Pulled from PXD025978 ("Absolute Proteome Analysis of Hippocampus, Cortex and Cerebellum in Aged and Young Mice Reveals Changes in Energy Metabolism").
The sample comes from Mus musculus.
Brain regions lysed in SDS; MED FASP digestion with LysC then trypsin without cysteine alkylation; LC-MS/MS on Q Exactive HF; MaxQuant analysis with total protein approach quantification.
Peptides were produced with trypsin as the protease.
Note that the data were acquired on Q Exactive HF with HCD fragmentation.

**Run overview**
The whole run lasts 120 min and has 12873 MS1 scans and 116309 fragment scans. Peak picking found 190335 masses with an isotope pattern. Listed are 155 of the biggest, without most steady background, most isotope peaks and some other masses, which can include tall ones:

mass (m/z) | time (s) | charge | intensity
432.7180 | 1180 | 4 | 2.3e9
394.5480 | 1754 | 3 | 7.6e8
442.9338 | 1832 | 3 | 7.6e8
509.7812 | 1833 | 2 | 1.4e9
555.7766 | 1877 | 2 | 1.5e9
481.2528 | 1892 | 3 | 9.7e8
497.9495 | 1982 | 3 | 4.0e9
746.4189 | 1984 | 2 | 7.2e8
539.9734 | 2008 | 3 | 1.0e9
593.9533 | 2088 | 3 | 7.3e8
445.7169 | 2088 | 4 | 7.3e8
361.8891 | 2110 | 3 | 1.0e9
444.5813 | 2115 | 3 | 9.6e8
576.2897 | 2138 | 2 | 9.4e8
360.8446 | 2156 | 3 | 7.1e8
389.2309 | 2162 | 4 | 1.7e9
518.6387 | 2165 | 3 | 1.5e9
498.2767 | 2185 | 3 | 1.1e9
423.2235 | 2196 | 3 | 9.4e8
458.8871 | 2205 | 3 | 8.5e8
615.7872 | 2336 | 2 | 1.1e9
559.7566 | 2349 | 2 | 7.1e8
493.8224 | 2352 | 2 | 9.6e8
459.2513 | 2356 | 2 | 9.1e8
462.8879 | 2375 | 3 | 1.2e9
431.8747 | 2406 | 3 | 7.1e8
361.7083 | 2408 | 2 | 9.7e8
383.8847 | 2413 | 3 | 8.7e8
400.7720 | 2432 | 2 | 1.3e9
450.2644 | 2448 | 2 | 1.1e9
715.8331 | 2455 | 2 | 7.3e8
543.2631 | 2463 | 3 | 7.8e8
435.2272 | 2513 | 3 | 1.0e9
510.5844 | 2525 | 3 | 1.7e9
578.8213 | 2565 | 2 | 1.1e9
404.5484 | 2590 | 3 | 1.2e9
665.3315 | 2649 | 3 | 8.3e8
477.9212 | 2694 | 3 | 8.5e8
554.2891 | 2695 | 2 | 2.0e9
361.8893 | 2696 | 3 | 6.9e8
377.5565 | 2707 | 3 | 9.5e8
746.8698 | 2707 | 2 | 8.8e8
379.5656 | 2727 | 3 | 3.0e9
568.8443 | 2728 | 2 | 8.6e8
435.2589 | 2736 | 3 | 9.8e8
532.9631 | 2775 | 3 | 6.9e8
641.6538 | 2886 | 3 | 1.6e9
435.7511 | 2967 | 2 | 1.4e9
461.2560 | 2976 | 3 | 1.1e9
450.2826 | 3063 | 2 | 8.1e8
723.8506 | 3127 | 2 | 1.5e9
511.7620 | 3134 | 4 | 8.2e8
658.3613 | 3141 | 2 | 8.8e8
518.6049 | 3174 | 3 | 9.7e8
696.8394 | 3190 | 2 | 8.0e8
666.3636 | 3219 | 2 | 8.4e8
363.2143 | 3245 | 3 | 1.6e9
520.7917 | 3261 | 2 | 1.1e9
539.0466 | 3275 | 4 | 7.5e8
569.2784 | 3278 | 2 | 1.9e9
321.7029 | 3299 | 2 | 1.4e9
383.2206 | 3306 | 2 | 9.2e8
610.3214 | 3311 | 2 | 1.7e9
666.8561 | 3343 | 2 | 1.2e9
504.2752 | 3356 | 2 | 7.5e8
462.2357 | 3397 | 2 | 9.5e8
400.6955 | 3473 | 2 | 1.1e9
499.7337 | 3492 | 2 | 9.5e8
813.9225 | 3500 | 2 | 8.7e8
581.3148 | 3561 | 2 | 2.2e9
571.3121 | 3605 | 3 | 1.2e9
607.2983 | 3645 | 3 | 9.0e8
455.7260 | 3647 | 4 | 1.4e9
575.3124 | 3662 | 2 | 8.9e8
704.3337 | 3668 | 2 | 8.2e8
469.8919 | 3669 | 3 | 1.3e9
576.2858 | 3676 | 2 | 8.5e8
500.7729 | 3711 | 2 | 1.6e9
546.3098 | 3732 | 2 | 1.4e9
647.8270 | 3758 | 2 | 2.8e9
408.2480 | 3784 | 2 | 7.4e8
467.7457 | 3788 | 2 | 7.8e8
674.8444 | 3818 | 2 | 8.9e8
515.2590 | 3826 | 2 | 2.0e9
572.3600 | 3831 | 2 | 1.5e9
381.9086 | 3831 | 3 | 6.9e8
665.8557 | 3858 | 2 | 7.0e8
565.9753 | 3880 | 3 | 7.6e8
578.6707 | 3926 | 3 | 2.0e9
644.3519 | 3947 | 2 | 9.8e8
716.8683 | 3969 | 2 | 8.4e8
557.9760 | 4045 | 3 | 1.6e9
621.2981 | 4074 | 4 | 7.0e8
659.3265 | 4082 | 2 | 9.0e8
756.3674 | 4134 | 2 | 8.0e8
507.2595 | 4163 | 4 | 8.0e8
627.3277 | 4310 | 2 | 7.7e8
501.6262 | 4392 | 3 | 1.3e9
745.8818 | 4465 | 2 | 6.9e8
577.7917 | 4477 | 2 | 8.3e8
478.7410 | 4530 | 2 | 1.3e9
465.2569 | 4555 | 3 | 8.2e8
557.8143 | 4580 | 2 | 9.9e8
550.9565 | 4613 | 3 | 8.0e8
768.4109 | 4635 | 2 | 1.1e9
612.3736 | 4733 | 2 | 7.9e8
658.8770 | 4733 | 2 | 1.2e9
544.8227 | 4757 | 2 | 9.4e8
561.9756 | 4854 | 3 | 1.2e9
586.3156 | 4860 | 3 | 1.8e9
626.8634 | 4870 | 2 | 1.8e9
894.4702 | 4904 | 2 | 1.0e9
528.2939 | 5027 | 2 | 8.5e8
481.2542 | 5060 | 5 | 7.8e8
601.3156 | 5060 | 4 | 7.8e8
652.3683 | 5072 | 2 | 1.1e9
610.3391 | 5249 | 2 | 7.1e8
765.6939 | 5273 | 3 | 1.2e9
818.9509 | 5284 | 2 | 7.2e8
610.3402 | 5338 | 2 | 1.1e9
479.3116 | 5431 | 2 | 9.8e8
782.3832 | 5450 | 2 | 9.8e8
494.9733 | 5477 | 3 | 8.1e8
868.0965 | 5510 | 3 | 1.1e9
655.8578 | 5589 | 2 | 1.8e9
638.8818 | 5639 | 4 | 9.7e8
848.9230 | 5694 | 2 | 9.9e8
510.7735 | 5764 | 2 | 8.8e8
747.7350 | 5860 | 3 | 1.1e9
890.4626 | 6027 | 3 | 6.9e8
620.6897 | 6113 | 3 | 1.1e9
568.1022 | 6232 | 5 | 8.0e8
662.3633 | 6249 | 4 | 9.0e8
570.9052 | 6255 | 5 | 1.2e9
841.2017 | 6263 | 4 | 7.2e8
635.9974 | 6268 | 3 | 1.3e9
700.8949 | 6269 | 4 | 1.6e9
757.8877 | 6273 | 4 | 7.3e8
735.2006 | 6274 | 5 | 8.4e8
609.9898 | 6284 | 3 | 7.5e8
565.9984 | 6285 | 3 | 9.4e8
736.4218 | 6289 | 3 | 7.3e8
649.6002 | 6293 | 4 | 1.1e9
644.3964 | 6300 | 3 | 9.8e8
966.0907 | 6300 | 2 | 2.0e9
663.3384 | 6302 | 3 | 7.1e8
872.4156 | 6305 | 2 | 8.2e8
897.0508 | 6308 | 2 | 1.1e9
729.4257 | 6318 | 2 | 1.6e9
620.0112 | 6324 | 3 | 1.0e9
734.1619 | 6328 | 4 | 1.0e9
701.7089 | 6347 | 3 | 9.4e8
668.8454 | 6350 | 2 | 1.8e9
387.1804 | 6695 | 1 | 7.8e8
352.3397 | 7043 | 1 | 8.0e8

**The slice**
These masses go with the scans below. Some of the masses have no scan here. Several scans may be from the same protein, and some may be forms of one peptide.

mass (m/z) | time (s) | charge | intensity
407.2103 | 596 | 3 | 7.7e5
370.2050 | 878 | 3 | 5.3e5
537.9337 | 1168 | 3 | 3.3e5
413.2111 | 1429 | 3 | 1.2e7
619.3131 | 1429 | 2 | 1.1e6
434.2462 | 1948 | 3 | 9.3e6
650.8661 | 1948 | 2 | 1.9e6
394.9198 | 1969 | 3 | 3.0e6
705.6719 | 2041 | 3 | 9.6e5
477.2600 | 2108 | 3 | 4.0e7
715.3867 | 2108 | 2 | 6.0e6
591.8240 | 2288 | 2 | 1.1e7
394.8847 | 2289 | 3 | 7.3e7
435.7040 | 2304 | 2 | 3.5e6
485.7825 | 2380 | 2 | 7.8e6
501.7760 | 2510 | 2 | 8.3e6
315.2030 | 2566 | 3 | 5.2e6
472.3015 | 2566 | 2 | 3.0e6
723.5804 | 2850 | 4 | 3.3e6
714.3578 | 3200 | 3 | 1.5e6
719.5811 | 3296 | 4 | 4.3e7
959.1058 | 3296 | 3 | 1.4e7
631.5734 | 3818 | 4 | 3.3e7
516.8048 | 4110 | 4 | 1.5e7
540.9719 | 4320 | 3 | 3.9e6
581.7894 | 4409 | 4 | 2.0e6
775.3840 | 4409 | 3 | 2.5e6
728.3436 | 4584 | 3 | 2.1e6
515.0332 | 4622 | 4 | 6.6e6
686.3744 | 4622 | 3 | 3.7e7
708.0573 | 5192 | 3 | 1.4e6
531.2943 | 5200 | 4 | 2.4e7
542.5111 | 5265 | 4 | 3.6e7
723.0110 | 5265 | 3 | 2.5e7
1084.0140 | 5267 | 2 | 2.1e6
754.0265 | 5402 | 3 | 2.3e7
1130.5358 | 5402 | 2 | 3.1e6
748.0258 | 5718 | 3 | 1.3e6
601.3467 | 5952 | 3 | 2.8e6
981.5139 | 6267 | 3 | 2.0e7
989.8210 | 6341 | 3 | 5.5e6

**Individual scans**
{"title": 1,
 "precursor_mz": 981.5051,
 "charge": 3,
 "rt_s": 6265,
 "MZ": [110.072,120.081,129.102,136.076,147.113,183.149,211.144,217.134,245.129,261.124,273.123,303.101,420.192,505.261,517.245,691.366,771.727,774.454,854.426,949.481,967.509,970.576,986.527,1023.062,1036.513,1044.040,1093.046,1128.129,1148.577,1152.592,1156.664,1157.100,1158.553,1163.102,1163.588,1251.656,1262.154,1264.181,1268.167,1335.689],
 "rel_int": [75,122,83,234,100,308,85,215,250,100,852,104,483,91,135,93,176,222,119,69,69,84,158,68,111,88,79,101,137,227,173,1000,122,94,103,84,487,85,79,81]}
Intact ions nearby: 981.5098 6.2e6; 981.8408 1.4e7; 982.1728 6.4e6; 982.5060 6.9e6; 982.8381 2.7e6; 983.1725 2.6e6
Identified fragments:
  129.10 y1-H2O+
  136.08 immonium Y
  147.11 y1+
  505.26 y5+
  691.37 y7+
  774.45 b6+
  854.43 y8+
  967.51 y9+
  970.58 b8+
  1036.51 y19++
  1152.59 y11+
  1156.66 b10+
  1251.66 y12+
Assignment: EYRVILPVSVDEYQVGQLYSVAEASK (90%)
Source protein: Phosphatidylinositol transfer protein alpha isoform (Pitpna, P53810)

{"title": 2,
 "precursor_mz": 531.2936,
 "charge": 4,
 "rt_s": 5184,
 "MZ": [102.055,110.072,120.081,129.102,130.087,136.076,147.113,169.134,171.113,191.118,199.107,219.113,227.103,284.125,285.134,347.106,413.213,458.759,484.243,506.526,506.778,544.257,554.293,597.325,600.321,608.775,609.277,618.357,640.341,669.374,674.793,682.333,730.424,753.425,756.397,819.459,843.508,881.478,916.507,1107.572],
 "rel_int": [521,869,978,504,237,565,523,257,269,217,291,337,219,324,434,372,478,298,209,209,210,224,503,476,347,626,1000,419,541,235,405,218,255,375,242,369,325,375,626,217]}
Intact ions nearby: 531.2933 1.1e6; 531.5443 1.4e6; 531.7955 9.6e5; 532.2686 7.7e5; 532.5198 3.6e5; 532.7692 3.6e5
Identified fragments:
  102.06 immonium E
  110.07 immonium H
  120.08 immonium F
  129.10 y1-H2O+
  130.09 y1-NH3+
  147.11 y1+
  169.13 a2+
  284.13 internal PEG
  413.21 y3+
  506.53 y18++++
  506.78 y18++++ iso1
  554.29 y10++
  640.34 y5+
  753.43 y6+
  881.48 y8+
  1107.57 y10+
Assignment: VPTFVRMLAPEGALNIHEK (90%)
Source protein: Phosphatidylinositol transfer protein alpha isoform (Pitpna, P53810)

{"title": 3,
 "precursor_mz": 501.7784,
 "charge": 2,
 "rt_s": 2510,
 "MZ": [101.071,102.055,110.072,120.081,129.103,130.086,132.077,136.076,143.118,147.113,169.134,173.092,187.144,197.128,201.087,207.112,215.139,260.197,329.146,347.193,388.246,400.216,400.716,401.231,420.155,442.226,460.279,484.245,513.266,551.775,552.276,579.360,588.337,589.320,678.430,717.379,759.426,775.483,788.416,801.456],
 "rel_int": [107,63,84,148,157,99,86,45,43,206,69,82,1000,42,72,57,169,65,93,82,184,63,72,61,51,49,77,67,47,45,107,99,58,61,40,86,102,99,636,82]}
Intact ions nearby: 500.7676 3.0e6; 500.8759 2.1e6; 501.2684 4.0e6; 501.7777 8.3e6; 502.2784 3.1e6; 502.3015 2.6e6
Identified fragments:
  101.07 immonium Q
  102.06 immonium E
  129.10 y1-H2O+
  130.09 y1-NH3+
  147.11 y1+
  173.09 internal AE-CO
  187.14 a2+
  197.13 b2-H2O+
  201.09 internal AE
  215.14 b2+
  329.15 internal AEQ
  347.19 y3+
  460.28 y4+
  588.34 y5+
  717.38 y6+
  788.42 y7+
Assignment: TIAEQLAEK (99%)
Source protein: Probable ATP-dependent RNA helicase DDX46 (Ddx46, Q569Z5)

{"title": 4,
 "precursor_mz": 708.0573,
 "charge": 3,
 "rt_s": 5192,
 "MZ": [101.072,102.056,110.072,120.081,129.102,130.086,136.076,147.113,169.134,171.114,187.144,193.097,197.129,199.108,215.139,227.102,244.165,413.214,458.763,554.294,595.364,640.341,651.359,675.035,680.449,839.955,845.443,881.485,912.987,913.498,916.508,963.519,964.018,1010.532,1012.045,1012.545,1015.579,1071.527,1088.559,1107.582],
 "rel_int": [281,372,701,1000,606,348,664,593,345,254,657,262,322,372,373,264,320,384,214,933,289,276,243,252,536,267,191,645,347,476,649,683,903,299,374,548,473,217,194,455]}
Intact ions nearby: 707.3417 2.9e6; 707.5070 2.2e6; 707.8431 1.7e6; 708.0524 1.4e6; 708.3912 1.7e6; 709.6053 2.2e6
The same neutral mass as scan 2, at another charge and at about the same time. Recurring here: scan 2's y1+, y3+, y5+, y8+, y10+ and y10++.
Identified fragments:
  102.06 immonium E
  110.07 immonium H
  120.08 immonium F
  129.10 y1-H2O+
  130.09 y1-NH3+
  147.11 y1+
  169.13 a2+
  171.11 internal PT-CO
  197.13 b2+
  199.11 internal PT
  227.10 internal PE
  413.21 y3+
  554.29 y10++
  640.34 y5+
  675.04 y18+++
  881.49 y8+
  912.99 y16++
  963.52 y17++
  964.02 y17++ iso1
  1010.53 y9+
  1012.05 y18++
  1012.55 y18++ iso1
  1015.58 b9+
  1107.58 y10+
Assignment: VPTFVRMLAPEGALNIHEK (99%)
Source protein: Phosphatidylinositol transfer protein alpha isoform (Pitpna, P53810)

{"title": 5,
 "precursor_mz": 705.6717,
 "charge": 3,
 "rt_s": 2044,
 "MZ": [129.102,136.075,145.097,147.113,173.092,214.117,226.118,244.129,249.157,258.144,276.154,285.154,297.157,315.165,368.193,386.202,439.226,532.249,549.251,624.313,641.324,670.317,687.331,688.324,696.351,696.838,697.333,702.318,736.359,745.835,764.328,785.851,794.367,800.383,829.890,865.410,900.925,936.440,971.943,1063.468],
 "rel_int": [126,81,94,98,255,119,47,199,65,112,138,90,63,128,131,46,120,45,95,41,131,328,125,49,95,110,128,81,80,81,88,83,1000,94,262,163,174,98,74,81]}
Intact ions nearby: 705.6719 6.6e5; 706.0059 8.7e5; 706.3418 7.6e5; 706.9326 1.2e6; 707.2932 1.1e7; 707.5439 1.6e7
Identified fragments:
  129.10 y1-H2O+
  145.10 a2+
  147.11 y1+
  173.09 b2+
  214.12 internal AAA
  226.12 b3-H2O+
  244.13 b3+
  258.14 y2-H2O+
  276.15 y2+
  285.15 internal AAAA
  297.16 b4-H2O+
  315.17 b4+
  368.19 b5-H2O+
  386.20 b5+
  439.23 b6-H2O+
  702.32 y14++
  745.84 y15++
  785.85 y16-NH3++
  794.37 y16++
  829.89 y17++
  865.41 y18++
  900.93 y19++
  936.44 y20++
  971.94 y21++
Assignment: TAAAAAAPSGGGGGGEEERLEEK (90%)
Source protein: Isoform B of Methyl-CpG-binding protein 2 (Mecp2, Q9Z2D6-2) (or a close relative)

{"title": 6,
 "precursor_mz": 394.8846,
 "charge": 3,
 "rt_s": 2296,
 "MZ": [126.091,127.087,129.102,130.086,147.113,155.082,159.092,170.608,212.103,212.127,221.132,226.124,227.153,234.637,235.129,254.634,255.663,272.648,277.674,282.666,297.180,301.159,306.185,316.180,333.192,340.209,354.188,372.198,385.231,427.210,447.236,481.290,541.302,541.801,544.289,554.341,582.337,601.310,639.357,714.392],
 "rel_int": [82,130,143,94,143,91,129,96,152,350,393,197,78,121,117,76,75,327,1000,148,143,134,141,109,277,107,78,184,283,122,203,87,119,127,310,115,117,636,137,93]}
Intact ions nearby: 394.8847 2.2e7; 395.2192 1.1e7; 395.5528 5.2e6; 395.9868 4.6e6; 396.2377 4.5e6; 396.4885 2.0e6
Identified fragments:
  127.09 internal GP-CO
  129.10 y1-H2O+
  130.09 y1-NH3+
  147.11 y1+
  155.08 internal GP
  159.09 immonium W
  212.10 internal PN
  226.12 b5-H2O++
  235.13 b5++
  272.65 y4++
  282.67 b6-H2O++
  301.16 y5++
  333.19 y2+
  354.19 b4-H2O+
  372.20 b4+
  447.24 y3+
  541.30 y10++
  541.80 y10++ iso1
  544.29 y4+
  554.34 a6+
  582.34 b6+
  601.31 y5+
  639.36 b7+
  714.39 y6+
Assignment: TGRGPLGPNWK (99%)
Source protein: Phosphatidylinositol transfer protein alpha isoform (Pitpna, P53810)

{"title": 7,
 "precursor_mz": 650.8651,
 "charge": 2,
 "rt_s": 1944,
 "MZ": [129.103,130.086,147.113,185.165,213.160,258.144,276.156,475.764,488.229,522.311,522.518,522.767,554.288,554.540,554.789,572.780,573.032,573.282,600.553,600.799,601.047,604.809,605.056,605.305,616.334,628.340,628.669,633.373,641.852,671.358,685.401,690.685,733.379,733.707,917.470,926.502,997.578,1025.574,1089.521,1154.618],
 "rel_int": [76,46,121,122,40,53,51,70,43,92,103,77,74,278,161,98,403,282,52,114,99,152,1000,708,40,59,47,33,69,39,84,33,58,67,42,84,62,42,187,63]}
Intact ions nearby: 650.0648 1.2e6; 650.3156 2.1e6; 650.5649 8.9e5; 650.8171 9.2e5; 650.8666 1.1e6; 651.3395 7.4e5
Identified fragments:
  129.10 y1-H2O+
  130.09 y1-NH3+
  147.11 y1+
  258.14 y2-H2O+
  276.16 y2+
  616.33 y6+
  685.40 b7+
  926.50 b10+
  997.58 a11+
  1025.57 b11+
  1154.62 b12+
Assignment: SSRAVIAPSGVEK (85%)
Source protein: NADH dehydrogenase [ubiquinone] 1 beta subcomplex subunit 11, mitochondrial (Ndufb11, O09111)

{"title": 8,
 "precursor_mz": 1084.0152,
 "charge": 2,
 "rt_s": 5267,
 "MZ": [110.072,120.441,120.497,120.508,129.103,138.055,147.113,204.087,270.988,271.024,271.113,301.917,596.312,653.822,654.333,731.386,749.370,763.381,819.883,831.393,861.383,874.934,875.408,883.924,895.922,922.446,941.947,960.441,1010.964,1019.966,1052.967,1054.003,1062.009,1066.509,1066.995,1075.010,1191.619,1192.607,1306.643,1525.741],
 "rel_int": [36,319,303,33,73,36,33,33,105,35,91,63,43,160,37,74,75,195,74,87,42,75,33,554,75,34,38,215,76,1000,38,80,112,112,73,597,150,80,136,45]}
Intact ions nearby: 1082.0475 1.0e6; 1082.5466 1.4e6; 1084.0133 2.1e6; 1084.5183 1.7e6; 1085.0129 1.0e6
Identified fragments:
  129.10 y1-H2O+
  147.11 y1+
  596.31 y9++
  653.82 y10++
  831.39 b13++
  861.38 b7+
  874.93 y14-H2O++
  875.41 y14-NH3++
  883.92 y14++
  895.92 b14++
  922.45 y7+
  960.44 b15++
  1010.96 b16++
  1075.01 p-H2O++
  1191.62 y9+
  1306.64 y10+
Assignment: WVDLTMDDIRRMEEETK (99%)
Source protein: Phosphatidylinositol transfer protein alpha isoform (Pitpna, P53810)

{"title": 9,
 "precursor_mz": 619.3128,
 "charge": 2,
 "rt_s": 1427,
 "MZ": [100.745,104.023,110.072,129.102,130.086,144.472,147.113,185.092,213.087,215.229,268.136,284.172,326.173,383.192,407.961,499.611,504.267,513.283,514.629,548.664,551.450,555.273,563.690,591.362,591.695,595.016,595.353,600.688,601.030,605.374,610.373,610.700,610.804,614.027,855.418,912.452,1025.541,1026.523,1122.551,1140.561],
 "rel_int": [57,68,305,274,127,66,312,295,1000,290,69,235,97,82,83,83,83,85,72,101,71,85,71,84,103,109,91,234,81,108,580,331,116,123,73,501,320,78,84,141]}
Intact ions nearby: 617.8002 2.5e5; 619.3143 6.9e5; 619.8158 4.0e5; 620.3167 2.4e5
Identified fragments:
  110.07 immonium H
  129.10 y1-H2O+
  130.09 y1-NH3+
  147.11 y1+
  185.09 a2+
  213.09 b2+
  284.17 y2+
  326.17 b3+
  383.19 b4+
  504.27 y9-H2O++
  610.80 p-NH3++
  855.42 y7+
  912.45 y8+
  1025.54 y9+
  1122.55 y10-H2O+
  1140.56 y10+
Assignment: PDLGTQENVHK (99%)
Source protein: Phosphatidylinositol transfer protein alpha isoform (Pitpna, P53810)

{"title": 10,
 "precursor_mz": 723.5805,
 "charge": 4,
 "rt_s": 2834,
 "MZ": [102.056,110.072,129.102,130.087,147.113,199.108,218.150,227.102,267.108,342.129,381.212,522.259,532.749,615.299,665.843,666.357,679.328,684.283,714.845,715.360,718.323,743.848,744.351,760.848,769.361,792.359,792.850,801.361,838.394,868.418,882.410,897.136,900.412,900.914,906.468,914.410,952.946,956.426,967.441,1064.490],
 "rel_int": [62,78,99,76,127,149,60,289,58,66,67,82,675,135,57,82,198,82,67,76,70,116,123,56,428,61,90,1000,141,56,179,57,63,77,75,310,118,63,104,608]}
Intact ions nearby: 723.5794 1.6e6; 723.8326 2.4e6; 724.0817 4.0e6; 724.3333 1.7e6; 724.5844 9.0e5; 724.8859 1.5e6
Identified fragments:
  102.06 immonium E
  129.10 y1-H2O+
  130.09 y1-NH3+
  147.11 y1+
  199.11 internal PT
  218.15 y2+
  227.10 internal EP
  342.13 internal EDP
  381.21 y3+
  522.26 b8++
  532.75 y9++
  615.30 b9++
  679.33 b10++
  684.28 internal PEDENV
  743.85 b11++
  744.35 b11++ iso1
  792.36 b12-H2O++
  792.85 b12-NH3++
  801.36 b12++
  838.39 y7+
  914.41 b14++
  967.44 y8+
  1064.49 y9+
Assignment: RQREPTM[+15.9949]QWQEDPEPEDENVYAK (99%)
Source protein: NADH dehydrogenase [ubiquinone] 1 beta subcomplex subunit 11, mitochondrial (Ndufb11, O09111)

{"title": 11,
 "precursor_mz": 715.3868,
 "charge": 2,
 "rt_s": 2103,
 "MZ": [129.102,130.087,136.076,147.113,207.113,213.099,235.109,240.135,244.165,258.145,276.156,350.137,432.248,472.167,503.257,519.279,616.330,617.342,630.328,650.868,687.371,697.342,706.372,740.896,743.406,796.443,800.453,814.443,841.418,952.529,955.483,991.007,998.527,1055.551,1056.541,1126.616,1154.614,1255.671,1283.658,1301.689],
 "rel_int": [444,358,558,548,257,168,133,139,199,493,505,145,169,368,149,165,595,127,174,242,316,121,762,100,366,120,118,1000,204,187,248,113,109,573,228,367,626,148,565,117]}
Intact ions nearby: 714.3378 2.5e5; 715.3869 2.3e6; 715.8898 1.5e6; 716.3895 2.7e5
Against scan 7, this peptide measures about 129.04 Da heavier. Shared peaks include that scan's y1+, y2+ and y6+. Moved by the same mass: scan 7's b7+ to 814.44 (b8+ here), b10+ to 1055.55 (b11+ here), b11+ to 1154.61 (b12+ here), b12+ to 1283.66 (b13+ here).
Identified fragments:
  129.10 y1-H2O+
  130.09 y1-NH3+
  147.11 y1+
  258.15 y2-H2O+
  276.16 y2+
  432.25 y4+
  519.28 y5+
  616.33 y6+
  630.33 b6+
  650.87 y13++
  687.37 y7+
  706.37 p-H2O++
  743.41 b7+
  800.45 y8+
  814.44 b8+
  998.53 b10+
  1055.55 b11+
  1126.62 a12+
  1154.61 b12+
  1255.67 a13+
  1283.66 b13+
Assignment: ESSRAVIAPSGVEK (99%)
Source protein: NADH dehydrogenase [ubiquinone] 1 beta subcomplex subunit 11, mitochondrial (Ndufb11, O09111)

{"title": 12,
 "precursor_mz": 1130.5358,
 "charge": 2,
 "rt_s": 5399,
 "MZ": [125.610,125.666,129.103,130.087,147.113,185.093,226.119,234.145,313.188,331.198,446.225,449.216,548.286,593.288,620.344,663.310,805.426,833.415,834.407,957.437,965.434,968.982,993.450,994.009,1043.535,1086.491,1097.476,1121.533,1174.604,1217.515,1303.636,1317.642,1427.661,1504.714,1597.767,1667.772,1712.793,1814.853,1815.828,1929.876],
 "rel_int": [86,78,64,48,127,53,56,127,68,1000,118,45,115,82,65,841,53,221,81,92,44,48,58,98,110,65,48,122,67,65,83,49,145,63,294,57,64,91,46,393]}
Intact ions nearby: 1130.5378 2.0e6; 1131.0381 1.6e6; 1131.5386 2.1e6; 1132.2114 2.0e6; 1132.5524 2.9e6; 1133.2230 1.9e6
Identified fragments:
  129.10 y1-H2O+
  130.09 y1-NH3+
  147.11 y1+
  185.09 internal PS
  234.15 y2+
  313.19 y3-H2O+
  331.20 y3+
  446.23 y4+
  449.22 b3+
  548.29 b4+
  593.29 y5+
  663.31 b5+
  805.43 a7+
  833.42 b7+
  957.44 y8+
  965.43 b16++
  1043.54 b9+
  1086.49 y9+
  1121.53 p-H2O++
  1174.60 b10+
  1217.52 y10+
  1303.64 b11+
  1427.66 y12+
  1504.71 b13+
  1597.77 y14+
  1667.77 b14+
  1712.79 y15+
  1814.85 b15+
  1929.88 b16+
Assignment: YREVN[+0.9840]GLPIMESNYFDPSK (99%)
Source protein: NADH dehydrogenase [ubiquinone] 1 beta subcomplex subunit 11, mitochondrial (Ndufb11, O09111)

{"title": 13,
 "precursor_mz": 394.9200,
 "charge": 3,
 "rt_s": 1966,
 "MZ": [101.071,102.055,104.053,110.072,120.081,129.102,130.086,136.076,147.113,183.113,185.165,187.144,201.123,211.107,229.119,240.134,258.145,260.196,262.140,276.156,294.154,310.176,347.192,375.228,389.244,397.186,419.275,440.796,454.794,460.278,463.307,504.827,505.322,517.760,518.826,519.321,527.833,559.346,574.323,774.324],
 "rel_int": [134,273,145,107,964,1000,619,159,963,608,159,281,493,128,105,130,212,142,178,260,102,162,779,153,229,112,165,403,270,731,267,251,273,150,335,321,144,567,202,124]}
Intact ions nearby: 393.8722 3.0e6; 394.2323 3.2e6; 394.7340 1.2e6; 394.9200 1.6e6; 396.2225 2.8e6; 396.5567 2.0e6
Identified fragments:
  101.07 immonium Q
  129.10 y1-H2O+
  130.09 y1-NH3+
  147.11 y1+
  258.15 y2-NH3+
  389.24 p-NH3+++
  419.28 b7++
  454.79 b8++
  518.83 b9++
Assignment: RLALRINAQK (90%)
Source protein: Probable ATP-dependent RNA helicase DDX46 (Ddx46, Q569Z5)

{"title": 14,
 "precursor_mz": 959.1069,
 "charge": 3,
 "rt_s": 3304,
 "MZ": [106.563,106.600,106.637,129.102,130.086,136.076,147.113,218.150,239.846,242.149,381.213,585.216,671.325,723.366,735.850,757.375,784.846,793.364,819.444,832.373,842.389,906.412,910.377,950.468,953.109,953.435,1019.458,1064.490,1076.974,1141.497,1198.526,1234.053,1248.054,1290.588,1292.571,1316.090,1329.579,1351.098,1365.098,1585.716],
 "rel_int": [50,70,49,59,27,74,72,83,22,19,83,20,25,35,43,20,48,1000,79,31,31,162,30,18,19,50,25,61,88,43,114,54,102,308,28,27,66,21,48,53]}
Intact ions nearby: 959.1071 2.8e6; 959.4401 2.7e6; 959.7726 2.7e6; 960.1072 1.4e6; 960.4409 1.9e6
Relative to scan 10, this peptide measures about 15.99 Da lighter. Recurring here: scan 10's y1+, y2+, y3+ and y9+. Shifted by that mass, divided by the ion's charge: that scan's b10++ to 671.33, b11++ to 735.85, b12++ to 793.36, b14++ to 906.41.
Identified fragments:
  129.10 y1-H2O+
  130.09 y1-NH3+
  136.08 immonium Y
  147.11 y1+
  218.15 y2+
  381.21 y3+
  585.22 internal PEDEN
  671.33 b10++
  723.37 y6+
  735.85 b11++
  784.85 b12-NH3++
  793.36 b12++
  906.41 b14++
  953.44 p-NH3+++
  1019.46 b16++
  1064.49 y9+
  1076.97 b17++
  1141.50 b18++
  1248.05 b20++
  1290.59 y11+
  1329.58 b21++
  1351.10 y22-H2O++
  1365.10 b22++
  1585.72 b12+
Assignment: RQREPTMQWQEDPEPEDENVYAK (99%)
Source protein: NADH dehydrogenase [ubiquinone] 1 beta subcomplex subunit 11, mitochondrial (Ndufb11, O09111)

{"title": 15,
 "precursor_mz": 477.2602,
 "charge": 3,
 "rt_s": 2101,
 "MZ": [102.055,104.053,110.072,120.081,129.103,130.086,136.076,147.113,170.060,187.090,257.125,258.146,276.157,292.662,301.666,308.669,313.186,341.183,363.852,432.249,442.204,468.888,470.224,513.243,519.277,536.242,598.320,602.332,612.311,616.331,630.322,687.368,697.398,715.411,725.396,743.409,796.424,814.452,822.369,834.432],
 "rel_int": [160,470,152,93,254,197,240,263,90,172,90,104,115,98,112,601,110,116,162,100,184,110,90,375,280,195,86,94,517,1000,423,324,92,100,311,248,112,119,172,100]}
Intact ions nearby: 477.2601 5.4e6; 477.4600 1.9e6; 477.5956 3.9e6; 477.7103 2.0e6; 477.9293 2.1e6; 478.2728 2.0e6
Same neutral mass as scan 11, in a different charge state and at about the same time. Recurring here: scan 11's b7+, b8+, y1+, y2+, y4+, y5+, y6+ and y7+.
Identified fragments:
  102.06 a1+
  129.10 y1-H2O+
  130.09 y1-NH3+
  147.11 y1+
  257.13 b5-H2O++
  258.15 y2-H2O+
  276.16 y2+
  308.67 y6++
  341.18 internal PSGV
  432.25 y4+
  442.20 b4-H2O+
  470.22 internal PSGVE
  513.24 b5-H2O+
  519.28 y5+
  598.32 y6-H2O+
  602.33 a6+
  612.31 b6-H2O+
  616.33 y6+
  630.32 b6+
  687.37 y7+
  715.41 a7+
  725.40 b7-H2O+
  743.41 b7+
  796.42 b8-H2O+
  814.45 b8+
Assignment: ESSRAVIAPSGVEK (99%)
Source protein: NADH dehydrogenase [ubiquinone] 1 beta subcomplex subunit 11, mitochondrial (Ndufb11, O09111)

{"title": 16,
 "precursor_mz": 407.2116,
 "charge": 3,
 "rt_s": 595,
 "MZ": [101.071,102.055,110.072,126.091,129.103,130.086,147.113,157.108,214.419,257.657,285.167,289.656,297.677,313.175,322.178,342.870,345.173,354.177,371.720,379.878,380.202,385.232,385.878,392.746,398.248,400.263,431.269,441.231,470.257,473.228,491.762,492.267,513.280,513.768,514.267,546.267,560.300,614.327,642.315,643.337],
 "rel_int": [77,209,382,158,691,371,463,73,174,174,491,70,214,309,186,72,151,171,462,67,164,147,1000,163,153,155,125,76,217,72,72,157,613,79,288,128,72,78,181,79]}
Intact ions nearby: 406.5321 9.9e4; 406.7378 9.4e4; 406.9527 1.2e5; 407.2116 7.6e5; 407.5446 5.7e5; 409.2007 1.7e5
Identified fragments:
  101.07 immonium Q
  102.06 immonium E
  129.10 y1-H2O+
  130.09 y1-NH3+
  147.11 y1+
  257.66 y4-CH4SO++
  285.17 b2+
  289.66 y4++
  322.18 y5-CH4SO++
  345.17 y5-H2O++
  354.18 y5++
  385.88 p-CH4SO+++
  398.25 b3+
  431.27 y3+
  473.23 b7++
  513.28 b4+
  642.32 b5+
Assignment: RQLDEM[+15.9949]RQK (99%)
Source protein: Phosphatidylinositol transfer protein alpha isoform (Pitpna, P53810)

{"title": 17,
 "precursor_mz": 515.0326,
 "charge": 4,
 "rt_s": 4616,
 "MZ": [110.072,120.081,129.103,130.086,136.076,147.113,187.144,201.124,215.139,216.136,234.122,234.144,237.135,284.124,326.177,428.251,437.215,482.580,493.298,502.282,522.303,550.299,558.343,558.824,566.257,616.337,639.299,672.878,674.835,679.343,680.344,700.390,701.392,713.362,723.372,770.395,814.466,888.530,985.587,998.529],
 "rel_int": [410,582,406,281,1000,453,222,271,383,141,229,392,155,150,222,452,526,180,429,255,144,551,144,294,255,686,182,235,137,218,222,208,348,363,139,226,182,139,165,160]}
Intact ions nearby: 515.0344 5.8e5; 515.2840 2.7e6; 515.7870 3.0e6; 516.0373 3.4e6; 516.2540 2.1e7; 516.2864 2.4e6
Identified fragments:
  110.07 immonium H
  129.10 y1-H2O+
  130.09 y1-NH3+
  136.08 immonium Y
  147.11 y1+
  201.12 internal LS
  215.14 y4-NH3++
  216.14 y2-H2O+
  234.14 y2+
  237.14 b2+
  437.22 b4+
  502.28 y9++
  522.30 a5+
  550.30 b5+
  558.82 y10++
  616.34 y11++
  672.88 y12++
  713.36 b6+
Assignment: HVEAIYIDIADRSQVLSK (99%)
Source protein: Phosphatidylinositol transfer protein alpha isoform (Pitpna, P53810)
Apparently also in the isolation window: LEGHELPADLPPHLIPPSK, 4+, precursor 515.78. Ions: y4+ 428.25, b5+ 566.26, b6+ 679.34, y8+ 888.53, y9+ 985.59

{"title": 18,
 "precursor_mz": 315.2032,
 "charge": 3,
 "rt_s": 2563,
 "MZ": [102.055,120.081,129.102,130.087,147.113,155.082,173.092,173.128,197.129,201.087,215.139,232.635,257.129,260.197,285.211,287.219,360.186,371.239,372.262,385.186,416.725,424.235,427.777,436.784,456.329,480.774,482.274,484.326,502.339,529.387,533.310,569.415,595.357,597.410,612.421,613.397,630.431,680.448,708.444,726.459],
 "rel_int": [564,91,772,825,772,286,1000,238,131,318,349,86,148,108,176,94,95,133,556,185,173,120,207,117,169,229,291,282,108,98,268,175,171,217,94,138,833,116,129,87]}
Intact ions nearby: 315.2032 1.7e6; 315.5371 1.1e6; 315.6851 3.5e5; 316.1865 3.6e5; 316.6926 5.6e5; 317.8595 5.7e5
Identified fragments:
  102.06 immonium E
  129.10 y1-H2O+
  130.09 y1-NH3+
  147.11 y1+
  173.09 a2+
  197.13 internal IT-H2O
  201.09 b2+
  215.14 internal IT
  260.20 y2+
  371.24 internal ITR
  372.26 y6++
  427.78 y7-H2O++
  436.78 y7++
  484.33 internal ITRL
  529.39 y4+
  612.42 y5-H2O+
  630.43 y5+
Assignment: AEITRLIK (99%)
Source protein: Probable ATP-dependent RNA helicase DDX46 (Ddx46, Q569Z5)

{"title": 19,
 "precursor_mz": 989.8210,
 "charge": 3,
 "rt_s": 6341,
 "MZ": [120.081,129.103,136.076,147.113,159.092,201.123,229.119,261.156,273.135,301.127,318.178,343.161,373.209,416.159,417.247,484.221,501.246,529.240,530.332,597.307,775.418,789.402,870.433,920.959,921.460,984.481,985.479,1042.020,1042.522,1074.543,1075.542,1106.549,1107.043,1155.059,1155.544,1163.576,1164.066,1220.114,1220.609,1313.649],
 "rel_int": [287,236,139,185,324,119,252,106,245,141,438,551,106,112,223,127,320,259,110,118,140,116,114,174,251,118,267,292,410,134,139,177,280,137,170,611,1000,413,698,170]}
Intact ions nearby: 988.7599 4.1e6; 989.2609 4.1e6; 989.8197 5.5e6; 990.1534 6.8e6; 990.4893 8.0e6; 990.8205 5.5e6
Identified fragments:
  129.10 y1-H2O+
  136.08 immonium Y
  147.11 y1+
  159.09 immonium W
  201.12 a2+
  229.12 b2+
  261.16 y2+
  318.18 y3+
  343.16 b3+
  416.16 internal DNW
  417.25 y4+
  501.25 a4+
  529.24 b4+
  530.33 y5+
  775.42 y7+
  870.43 y15++
  920.96 y16++
  921.46 y16++ iso1
  985.48 y17++
  1042.02 y18++
  1042.52 y18++ iso1
  1106.55 y19++
  1107.04 y19++ iso1
  1155.06 y20-NH3++
  1163.58 y20++
  1220.11 y21++
  1220.61 y21++ iso1
Assignment: LDNWLNELETYCTRNDIVNMLVGNK (99%)
Source protein: Ras-related protein Rab-18 (Rab18, P35293)

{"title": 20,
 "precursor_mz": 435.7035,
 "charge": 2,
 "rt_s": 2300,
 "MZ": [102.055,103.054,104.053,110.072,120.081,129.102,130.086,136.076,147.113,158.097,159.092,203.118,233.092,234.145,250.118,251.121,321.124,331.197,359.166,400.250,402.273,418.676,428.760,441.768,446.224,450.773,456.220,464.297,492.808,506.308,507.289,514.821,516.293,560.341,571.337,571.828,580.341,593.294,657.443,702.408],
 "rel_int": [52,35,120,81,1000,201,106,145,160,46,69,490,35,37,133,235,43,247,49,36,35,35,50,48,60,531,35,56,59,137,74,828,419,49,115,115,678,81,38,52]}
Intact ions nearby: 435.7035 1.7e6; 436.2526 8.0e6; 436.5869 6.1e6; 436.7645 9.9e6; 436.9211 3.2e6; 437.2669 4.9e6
Relative to scan 12, the neutral mass is about 1389.66 Da lighter. Shared peaks include that scan's y1+, y2+, y3+, y4+ and y5+.
Identified fragments:
  120.08 immonium F
  129.10 y1-H2O+
  130.09 y1-NH3+
  136.08 immonium Y
  147.11 y1+
  234.15 y2+
  250.12 a2+
  331.20 y3+
  446.22 y4+
  593.29 y5+
Assignment: NYFDPSK (90%)
Source protein: NADH dehydrogenase [ubiquinone] 1 beta subcomplex subunit 11, mitochondrial (Ndufb11, O09111)

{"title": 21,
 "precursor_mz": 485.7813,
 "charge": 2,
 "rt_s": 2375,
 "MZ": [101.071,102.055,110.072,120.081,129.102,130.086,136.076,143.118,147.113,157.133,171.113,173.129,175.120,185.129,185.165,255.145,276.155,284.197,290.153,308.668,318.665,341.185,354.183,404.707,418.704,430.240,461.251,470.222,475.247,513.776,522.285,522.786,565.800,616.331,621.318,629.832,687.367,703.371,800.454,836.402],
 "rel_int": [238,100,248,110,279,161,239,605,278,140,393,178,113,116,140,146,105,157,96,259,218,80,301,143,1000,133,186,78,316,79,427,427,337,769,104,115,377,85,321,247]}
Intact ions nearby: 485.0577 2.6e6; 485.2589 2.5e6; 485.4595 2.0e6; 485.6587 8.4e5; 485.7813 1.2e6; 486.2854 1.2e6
Compared with scan 7, this peptide measures about 330.17 Da lighter. Shared peaks include that scan's y1+, y2+ and y6+.
Identified fragments:
  102.06 immonium E
  129.10 y1-H2O+
  130.09 y1-NH3+
  143.12 a2+
  147.11 y1+
  171.11 b2+
  276.16 y2+
  284.20 b3+
  308.67 y6++
  341.19 internal PSGV
  470.22 internal PSGVE
  616.33 y6+
  687.37 y7+
  800.45 y8+
Assignment: AVIAPSGVEK (99%)
Source protein: NADH dehydrogenase [ubiquinone] 1 beta subcomplex subunit 11, mitochondrial (Ndufb11, O09111)

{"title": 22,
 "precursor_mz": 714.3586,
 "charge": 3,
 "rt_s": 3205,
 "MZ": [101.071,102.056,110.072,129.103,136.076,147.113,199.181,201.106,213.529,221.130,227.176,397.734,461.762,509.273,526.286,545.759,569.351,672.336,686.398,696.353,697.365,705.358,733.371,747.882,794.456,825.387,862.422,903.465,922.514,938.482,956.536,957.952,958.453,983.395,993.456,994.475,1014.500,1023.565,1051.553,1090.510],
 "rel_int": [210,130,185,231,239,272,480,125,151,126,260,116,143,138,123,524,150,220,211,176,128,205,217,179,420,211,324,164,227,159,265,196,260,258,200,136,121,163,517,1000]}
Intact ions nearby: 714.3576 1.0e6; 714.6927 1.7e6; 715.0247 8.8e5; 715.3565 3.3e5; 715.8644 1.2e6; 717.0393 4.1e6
Identified fragments:
  101.07 immonium Q
  102.06 immonium E
  129.10 y1-H2O+
  147.11 y1+
  199.18 a2+
  227.18 b2+
  397.73 b7++
  461.76 b8++
  526.29 b9++
  545.76 y9++
  569.35 b5+
  733.37 y6+
  794.46 b7+
  862.42 y7+
  922.51 b8+
  957.95 y16++
  958.45 y16++ iso1
  993.46 y8+
  1014.50 y17++
  1023.57 a9+
  1051.55 b9+
  1090.51 y9+
Assignment: ILARDPQQEPMEETENLK (99%)
Source protein: Pericentriolar material 1 protein (Pcm1, Q9R0L6)

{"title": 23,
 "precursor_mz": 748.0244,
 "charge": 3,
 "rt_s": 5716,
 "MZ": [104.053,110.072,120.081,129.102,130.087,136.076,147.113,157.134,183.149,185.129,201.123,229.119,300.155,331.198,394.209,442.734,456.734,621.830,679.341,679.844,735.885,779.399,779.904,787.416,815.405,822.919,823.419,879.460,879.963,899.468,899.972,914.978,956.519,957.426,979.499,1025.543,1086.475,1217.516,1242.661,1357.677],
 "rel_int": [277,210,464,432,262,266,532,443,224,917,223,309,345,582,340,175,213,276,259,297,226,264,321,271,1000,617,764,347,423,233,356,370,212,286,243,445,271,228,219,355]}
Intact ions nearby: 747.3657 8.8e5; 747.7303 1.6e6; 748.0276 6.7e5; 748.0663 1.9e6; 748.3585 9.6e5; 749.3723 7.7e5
Identified fragments:
  104.05 immonium M
  120.08 immonium F
  129.10 y1-H2O+
  130.09 y1-NH3+
  136.08 immonium Y
  147.11 y1+
  331.20 y3+
  456.73 b8++
  787.42 a7+
  815.41 b7+
  957.43 y8+
  1025.54 b9+
  1086.48 y9+
  1217.52 y10+
Assignment: YREVN[-17.0265]GLPIMESNYFDPSK (35%)
Source protein: NADH dehydrogenase [ubiquinone] 1 beta subcomplex subunit 11, mitochondrial (Ndufb11, O09111), if the peptide is right

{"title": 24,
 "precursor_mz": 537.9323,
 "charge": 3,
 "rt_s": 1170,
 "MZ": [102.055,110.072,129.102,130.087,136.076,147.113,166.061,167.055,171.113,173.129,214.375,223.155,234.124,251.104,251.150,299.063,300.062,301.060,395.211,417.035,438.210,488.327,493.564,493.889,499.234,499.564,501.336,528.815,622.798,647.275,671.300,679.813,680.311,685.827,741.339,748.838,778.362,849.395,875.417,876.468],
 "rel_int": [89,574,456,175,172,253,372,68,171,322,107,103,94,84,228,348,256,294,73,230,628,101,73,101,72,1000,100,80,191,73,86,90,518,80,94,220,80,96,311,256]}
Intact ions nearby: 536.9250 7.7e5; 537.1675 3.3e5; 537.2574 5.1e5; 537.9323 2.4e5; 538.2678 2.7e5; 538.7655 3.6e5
Identified fragments: no ion series assigned
Assignment: no confident match

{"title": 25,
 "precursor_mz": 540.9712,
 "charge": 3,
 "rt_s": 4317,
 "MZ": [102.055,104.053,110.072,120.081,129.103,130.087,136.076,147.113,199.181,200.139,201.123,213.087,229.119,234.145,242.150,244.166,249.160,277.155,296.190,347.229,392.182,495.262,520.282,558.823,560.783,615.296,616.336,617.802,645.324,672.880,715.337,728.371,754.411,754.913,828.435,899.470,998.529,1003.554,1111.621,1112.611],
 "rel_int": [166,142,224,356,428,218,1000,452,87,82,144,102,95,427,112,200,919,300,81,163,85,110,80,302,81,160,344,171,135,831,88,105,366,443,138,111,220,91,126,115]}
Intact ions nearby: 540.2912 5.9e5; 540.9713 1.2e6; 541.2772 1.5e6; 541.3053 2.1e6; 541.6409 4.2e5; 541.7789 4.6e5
Compared with scan 17, the neutral mass is about 436.21 Da lighter. Shared peaks include scan 17's y1+, y2+, y10++, y11++ and y12++. Shifted by that mass: that scan's b6+ to 277.16 (b2+ here).
Identified fragments:
  129.10 y1-H2O+
  130.09 y1-NH3+
  136.08 immonium Y
  147.11 y1+
  201.12 internal LS
  229.12 internal ID
  234.15 y2+
  249.16 a2+
  277.16 b2+
  347.23 y3+
  392.18 internal YID
  558.82 y10++
  616.34 y11++
  672.88 y12++
  754.41 y13++
  754.91 y13++ iso1
  1003.55 y9+
Assignment: IYIDIADRSQVLSK (99%)
Source protein: Phosphatidylinositol transfer protein alpha isoform (Pitpna, P53810)

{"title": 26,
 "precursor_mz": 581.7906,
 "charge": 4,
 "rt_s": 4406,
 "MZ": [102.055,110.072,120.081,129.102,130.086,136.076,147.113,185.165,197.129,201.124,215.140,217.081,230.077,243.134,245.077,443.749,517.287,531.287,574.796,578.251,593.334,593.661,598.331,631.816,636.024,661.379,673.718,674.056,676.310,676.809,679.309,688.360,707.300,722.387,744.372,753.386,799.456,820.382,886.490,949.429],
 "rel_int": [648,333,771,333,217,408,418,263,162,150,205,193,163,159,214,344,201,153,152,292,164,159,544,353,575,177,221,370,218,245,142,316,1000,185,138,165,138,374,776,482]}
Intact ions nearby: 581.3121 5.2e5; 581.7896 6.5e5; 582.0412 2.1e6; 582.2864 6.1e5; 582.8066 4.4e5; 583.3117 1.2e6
Identified fragments:
  102.06 immonium E
  120.08 immonium F
  129.10 y1-H2O+
  130.09 y1-NH3+
  136.08 immonium Y
  147.11 y1+
  215.14 internal EL-CO
  230.08 internal ND
  243.13 internal EL
  443.75 y7++
  517.29 y8++
  574.80 y9++
  631.82 y10++
  661.38 y5+
  679.31 a5+
  688.36 y11++
  707.30 b5+
  744.37 y12-NH3++
  820.38 b6+
  886.49 y7+
  949.43 b7+
Assignment: RYEEELEINDFPQTARWK (99%)
Source protein: Probable ATP-dependent RNA helicase DDX46 (Ddx46, Q569Z5)

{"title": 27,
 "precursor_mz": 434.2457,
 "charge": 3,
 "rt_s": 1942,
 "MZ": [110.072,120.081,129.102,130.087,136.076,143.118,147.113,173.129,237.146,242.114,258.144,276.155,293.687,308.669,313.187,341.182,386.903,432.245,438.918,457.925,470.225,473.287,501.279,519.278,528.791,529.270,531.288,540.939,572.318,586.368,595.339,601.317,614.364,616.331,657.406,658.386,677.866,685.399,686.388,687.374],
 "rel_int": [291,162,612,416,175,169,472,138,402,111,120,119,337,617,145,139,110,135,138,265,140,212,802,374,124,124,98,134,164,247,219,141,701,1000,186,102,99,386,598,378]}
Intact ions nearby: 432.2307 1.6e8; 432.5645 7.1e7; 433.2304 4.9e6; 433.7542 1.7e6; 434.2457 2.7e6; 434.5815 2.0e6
The same neutral mass as scan 7, in a different charge state and at about the same time. Shared peaks include scan 7's b7+, y1+, y2+ and y6+.
Identified fragments:
  129.10 y1-H2O+
  130.09 y1-NH3+
  147.11 y1+
  242.11 internal PSG
  258.14 y2-H2O+
  276.16 y2+
  308.67 y6++
  341.18 internal PSGV
  432.25 y4+
  470.23 internal PSGVE
  473.29 a5+
  501.28 b5+
  519.28 y5+
  586.37 a6+
  614.36 b6+
  616.33 y6+
  657.41 a7+
  685.40 b7+
  687.37 y7+
Assignment: SSRAVIAPSGVEK (99%)
Source protein: NADH dehydrogenase [ubiquinone] 1 beta subcomplex subunit 11, mitochondrial (Ndufb11, O09111)

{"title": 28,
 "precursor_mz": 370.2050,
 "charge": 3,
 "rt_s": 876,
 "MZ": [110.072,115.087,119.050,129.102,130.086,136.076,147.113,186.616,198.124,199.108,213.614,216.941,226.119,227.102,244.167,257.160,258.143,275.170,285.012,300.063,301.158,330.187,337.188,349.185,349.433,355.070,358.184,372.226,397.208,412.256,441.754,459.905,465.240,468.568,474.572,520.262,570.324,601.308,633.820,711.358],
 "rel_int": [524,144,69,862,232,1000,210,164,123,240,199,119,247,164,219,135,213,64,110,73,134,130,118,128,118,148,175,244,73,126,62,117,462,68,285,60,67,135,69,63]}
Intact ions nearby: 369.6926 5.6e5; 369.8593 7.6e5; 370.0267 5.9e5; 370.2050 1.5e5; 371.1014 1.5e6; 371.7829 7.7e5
Identified fragments:
  129.10 y1-H2O+
  130.09 y1-NH3+
  147.11 y1+
  199.11 a2+
  227.10 b2+
  244.17 y2+
  349.19 b7++
  412.26 y4+
  441.75 y9++
  570.32 y6+
Assignment: PEPSKSAPAPK (99%)
Source protein: Histone H2B type 1-B (H2bc3, Q64475)

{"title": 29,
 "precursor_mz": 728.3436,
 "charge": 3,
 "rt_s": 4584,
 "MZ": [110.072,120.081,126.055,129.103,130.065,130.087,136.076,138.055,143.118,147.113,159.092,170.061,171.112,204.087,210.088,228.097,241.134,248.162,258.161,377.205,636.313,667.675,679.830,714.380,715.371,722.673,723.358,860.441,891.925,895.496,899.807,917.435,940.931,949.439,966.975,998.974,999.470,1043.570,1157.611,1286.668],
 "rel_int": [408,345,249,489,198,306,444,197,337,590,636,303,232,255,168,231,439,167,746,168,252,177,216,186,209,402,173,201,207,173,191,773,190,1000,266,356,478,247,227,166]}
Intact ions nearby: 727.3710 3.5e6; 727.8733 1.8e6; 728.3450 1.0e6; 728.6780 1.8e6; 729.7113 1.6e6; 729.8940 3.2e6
Identified fragments:
  129.10 y1-H2O+
  130.09 y1-NH3+
  147.11 y1+
  159.09 immonium W
  248.16 y2+
  258.16 a2+
  377.21 y3+
  722.67 p-NH3+++
  891.93 y14++
  917.44 y15-CH4SO++
  940.93 y15-NH3++
  949.44 y15++
  966.98 y16-CH4SO++
  998.97 y16++
  999.47 y16++ iso1
Assignment: WVDLTM[+15.9949]DDIRRMEEETK (65%); else WVDLTMDDIRRM[+15.9949]EEETK (25%)
Source protein: Phosphatidylinositol transfer protein alpha isoform (Pitpna, P53810)

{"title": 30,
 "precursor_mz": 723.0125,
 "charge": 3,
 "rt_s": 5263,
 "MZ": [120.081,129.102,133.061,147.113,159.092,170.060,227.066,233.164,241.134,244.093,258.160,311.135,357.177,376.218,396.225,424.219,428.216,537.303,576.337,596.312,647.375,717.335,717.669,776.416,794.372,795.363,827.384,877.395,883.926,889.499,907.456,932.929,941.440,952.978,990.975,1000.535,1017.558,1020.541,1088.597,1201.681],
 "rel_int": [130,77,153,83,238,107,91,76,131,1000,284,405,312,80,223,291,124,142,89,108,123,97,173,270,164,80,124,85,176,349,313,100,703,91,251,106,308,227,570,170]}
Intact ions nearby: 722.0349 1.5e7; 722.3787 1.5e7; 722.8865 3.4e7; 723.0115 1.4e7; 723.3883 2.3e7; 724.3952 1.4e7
The same neutral mass as scan 8, at another charge and at about the same time. Shared peaks include that scan's y1+, y9++ and y14++.
Identified fragments:
  129.10 y1-H2O+
  147.11 y1+
  159.09 immonium W
  258.16 a2+
  596.31 y9++
  717.34 p-NH3+++
  717.67 p-NH3+++ iso1
  827.38 y13++
  883.93 y14++
  932.93 y15-NH3++
  941.44 y15++
  990.98 y16++
Assignment: WVDLTMDDIRRMEEETK (90%)
Source protein: Phosphatidylinositol transfer protein alpha isoform (Pitpna, P53810)
Apparently also in the isolation window: DQIAQLEASLSAAK, 2+, precursor 722.89. Ions: b2+ 244.09, b3+ 357.18, y4+ 376.22, b4+ 428.22, y6+ 576.34, y7+ 647.38, y8+ 776.42, y9+ 889.50, y10+ 1017.56, y11+ 1088.60, y12+ 1201.68

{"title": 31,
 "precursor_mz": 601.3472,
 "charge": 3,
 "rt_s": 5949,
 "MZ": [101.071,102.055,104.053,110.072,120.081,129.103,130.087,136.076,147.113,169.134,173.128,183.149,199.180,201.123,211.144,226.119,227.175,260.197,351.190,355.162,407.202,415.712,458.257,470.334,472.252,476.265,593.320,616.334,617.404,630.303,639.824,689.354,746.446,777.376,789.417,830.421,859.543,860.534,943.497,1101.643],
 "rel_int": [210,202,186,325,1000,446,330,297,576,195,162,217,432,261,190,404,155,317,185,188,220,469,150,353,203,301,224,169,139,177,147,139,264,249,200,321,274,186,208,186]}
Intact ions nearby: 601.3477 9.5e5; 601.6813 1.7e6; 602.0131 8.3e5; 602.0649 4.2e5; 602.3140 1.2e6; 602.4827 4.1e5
Identified fragments:
  101.07 immonium Q
  102.06 immonium E
  110.07 immonium H
  120.08 immonium F
  129.10 y1-H2O+
  130.09 y1-NH3+
  147.11 y1+
  183.15 internal PI-CO
  199.18 internal II-CO
  211.14 internal PI
  226.12 b2+
  227.18 internal II
  260.20 y2+
  351.19 b6++
  355.16 internal PQE
  407.20 b7-NH3++
  415.71 b7++
  458.26 b4-H2O+
  470.33 y4+
  472.25 b8++
  476.27 b4+
  593.32 b10++
  617.40 y5+
  746.45 y6+
  830.42 b7+
  859.54 y7+
  943.50 b8+
  1101.64 y9+
Assignment: PQIHPQEIIEFPILK (90%)

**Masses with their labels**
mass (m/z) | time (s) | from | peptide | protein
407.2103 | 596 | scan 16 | RQLDEM[+15.9949]RQK | Pitpna
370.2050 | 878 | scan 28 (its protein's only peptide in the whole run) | PEPSKSAPAPK | H2bc3 (rests on one peptide)
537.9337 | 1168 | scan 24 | unassigned | -
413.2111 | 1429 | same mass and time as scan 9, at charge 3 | PDLGTQENVHK | Pitpna
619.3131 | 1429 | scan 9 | PDLGTQENVHK | Pitpna
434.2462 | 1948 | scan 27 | SSRAVIAPSGVEK | Ndufb11
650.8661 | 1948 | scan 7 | SSRAVIAPSGVEK | Ndufb11
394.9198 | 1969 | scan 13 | RLALRINAQK | Ddx46
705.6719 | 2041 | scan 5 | TAAAAAAPSGGGGGGEEERLEEK | Mecp2 (or a close relative)
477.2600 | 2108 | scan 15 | ESSRAVIAPSGVEK | Ndufb11
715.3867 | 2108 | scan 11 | ESSRAVIAPSGVEK | Ndufb11
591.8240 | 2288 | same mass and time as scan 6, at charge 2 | TGRGPLGPNWK | Pitpna
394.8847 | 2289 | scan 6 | TGRGPLGPNWK | Pitpna
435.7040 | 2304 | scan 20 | NYFDPSK | Ndufb11
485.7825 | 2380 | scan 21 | AVIAPSGVEK | Ndufb11
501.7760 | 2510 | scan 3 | TIAEQLAEK | Ddx46
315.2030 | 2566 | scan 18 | AEITRLIK | Ddx46
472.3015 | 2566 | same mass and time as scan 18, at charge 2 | AEITRLIK | Ddx46
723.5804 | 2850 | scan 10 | RQREPTM[+15.9949]QWQEDPEPEDENVYAK | Ndufb11
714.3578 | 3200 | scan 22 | ILARDPQQEPMEETENLK | Pcm1
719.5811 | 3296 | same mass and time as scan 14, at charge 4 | RQREPTMQWQEDPEPEDENVYAK | Ndufb11
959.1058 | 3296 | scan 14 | RQREPTMQWQEDPEPEDENVYAK | Ndufb11
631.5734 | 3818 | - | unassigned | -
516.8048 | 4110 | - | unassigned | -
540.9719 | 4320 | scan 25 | IYIDIADRSQVLSK | Pitpna
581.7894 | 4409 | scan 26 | RYEEELEINDFPQTARWK | Ddx46
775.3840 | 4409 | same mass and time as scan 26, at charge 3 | RYEEELEINDFPQTARWK | Ddx46
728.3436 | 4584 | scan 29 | WVDLTM[+15.9949]DDIRRMEEETK (site uncertain) | Pitpna
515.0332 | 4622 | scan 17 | HVEAIYIDIADRSQVLSK | Pitpna
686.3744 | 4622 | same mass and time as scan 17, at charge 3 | HVEAIYIDIADRSQVLSK | Pitpna
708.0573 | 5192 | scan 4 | VPTFVRMLAPEGALNIHEK | Pitpna
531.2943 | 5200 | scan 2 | VPTFVRMLAPEGALNIHEK | Pitpna
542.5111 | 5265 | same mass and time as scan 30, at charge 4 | WVDLTMDDIRRMEEETK | Pitpna
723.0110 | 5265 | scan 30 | WVDLTMDDIRRMEEETK | Pitpna
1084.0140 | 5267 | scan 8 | WVDLTMDDIRRMEEETK | Pitpna
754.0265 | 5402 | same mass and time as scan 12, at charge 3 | YREVN[+0.9840]GLPIMESNYFDPSK | Ndufb11
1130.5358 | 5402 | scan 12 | YREVN[+0.9840]GLPIMESNYFDPSK | Ndufb11
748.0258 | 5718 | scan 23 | YREVN[-17.0265]GLPIMESNYFDPSK (only a guess) | Ndufb11, if the peptide is right
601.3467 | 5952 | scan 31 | PQIHPQEIIEFPILK | -
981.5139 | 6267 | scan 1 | EYRVILPVSVDEYQVGQLYSVAEASK | Pitpna
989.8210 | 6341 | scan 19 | LDNWLNELETYCTRNDIVNMLVGNK | Rab18

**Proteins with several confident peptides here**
- Scans 1, 2, 4, 6, 8, 9, 16, 17, 25, 29 and 30: 8 peptides of Phosphatidylinositol transfer protein alpha isoform (Pitpna, P53810). These scans cover residues 6-31, 69-87, 118-128, 136-153, 169-179 and 236-261 of its 271 residues.
- Scans 3, 13, 18 and 26: 4 peptides of Probable ATP-dependent RNA helicase DDX46 (Ddx46, Q569Z5). These scans cover residues 854-863, 896-904, 932-949 and 1004-1011 of its 1032 residues.
- Scans 7, 10, 11, 12, 14, 15, 20, 21 and 27: 6 peptides of NADH dehydrogenase [ubiquinone] 1 beta subcomplex subunit 11, mitochondrial (Ndufb11, O09111). These scans cover residues 30-43, 45-67 and 126-144 of its 151 residues. Scan 23 may belong here too.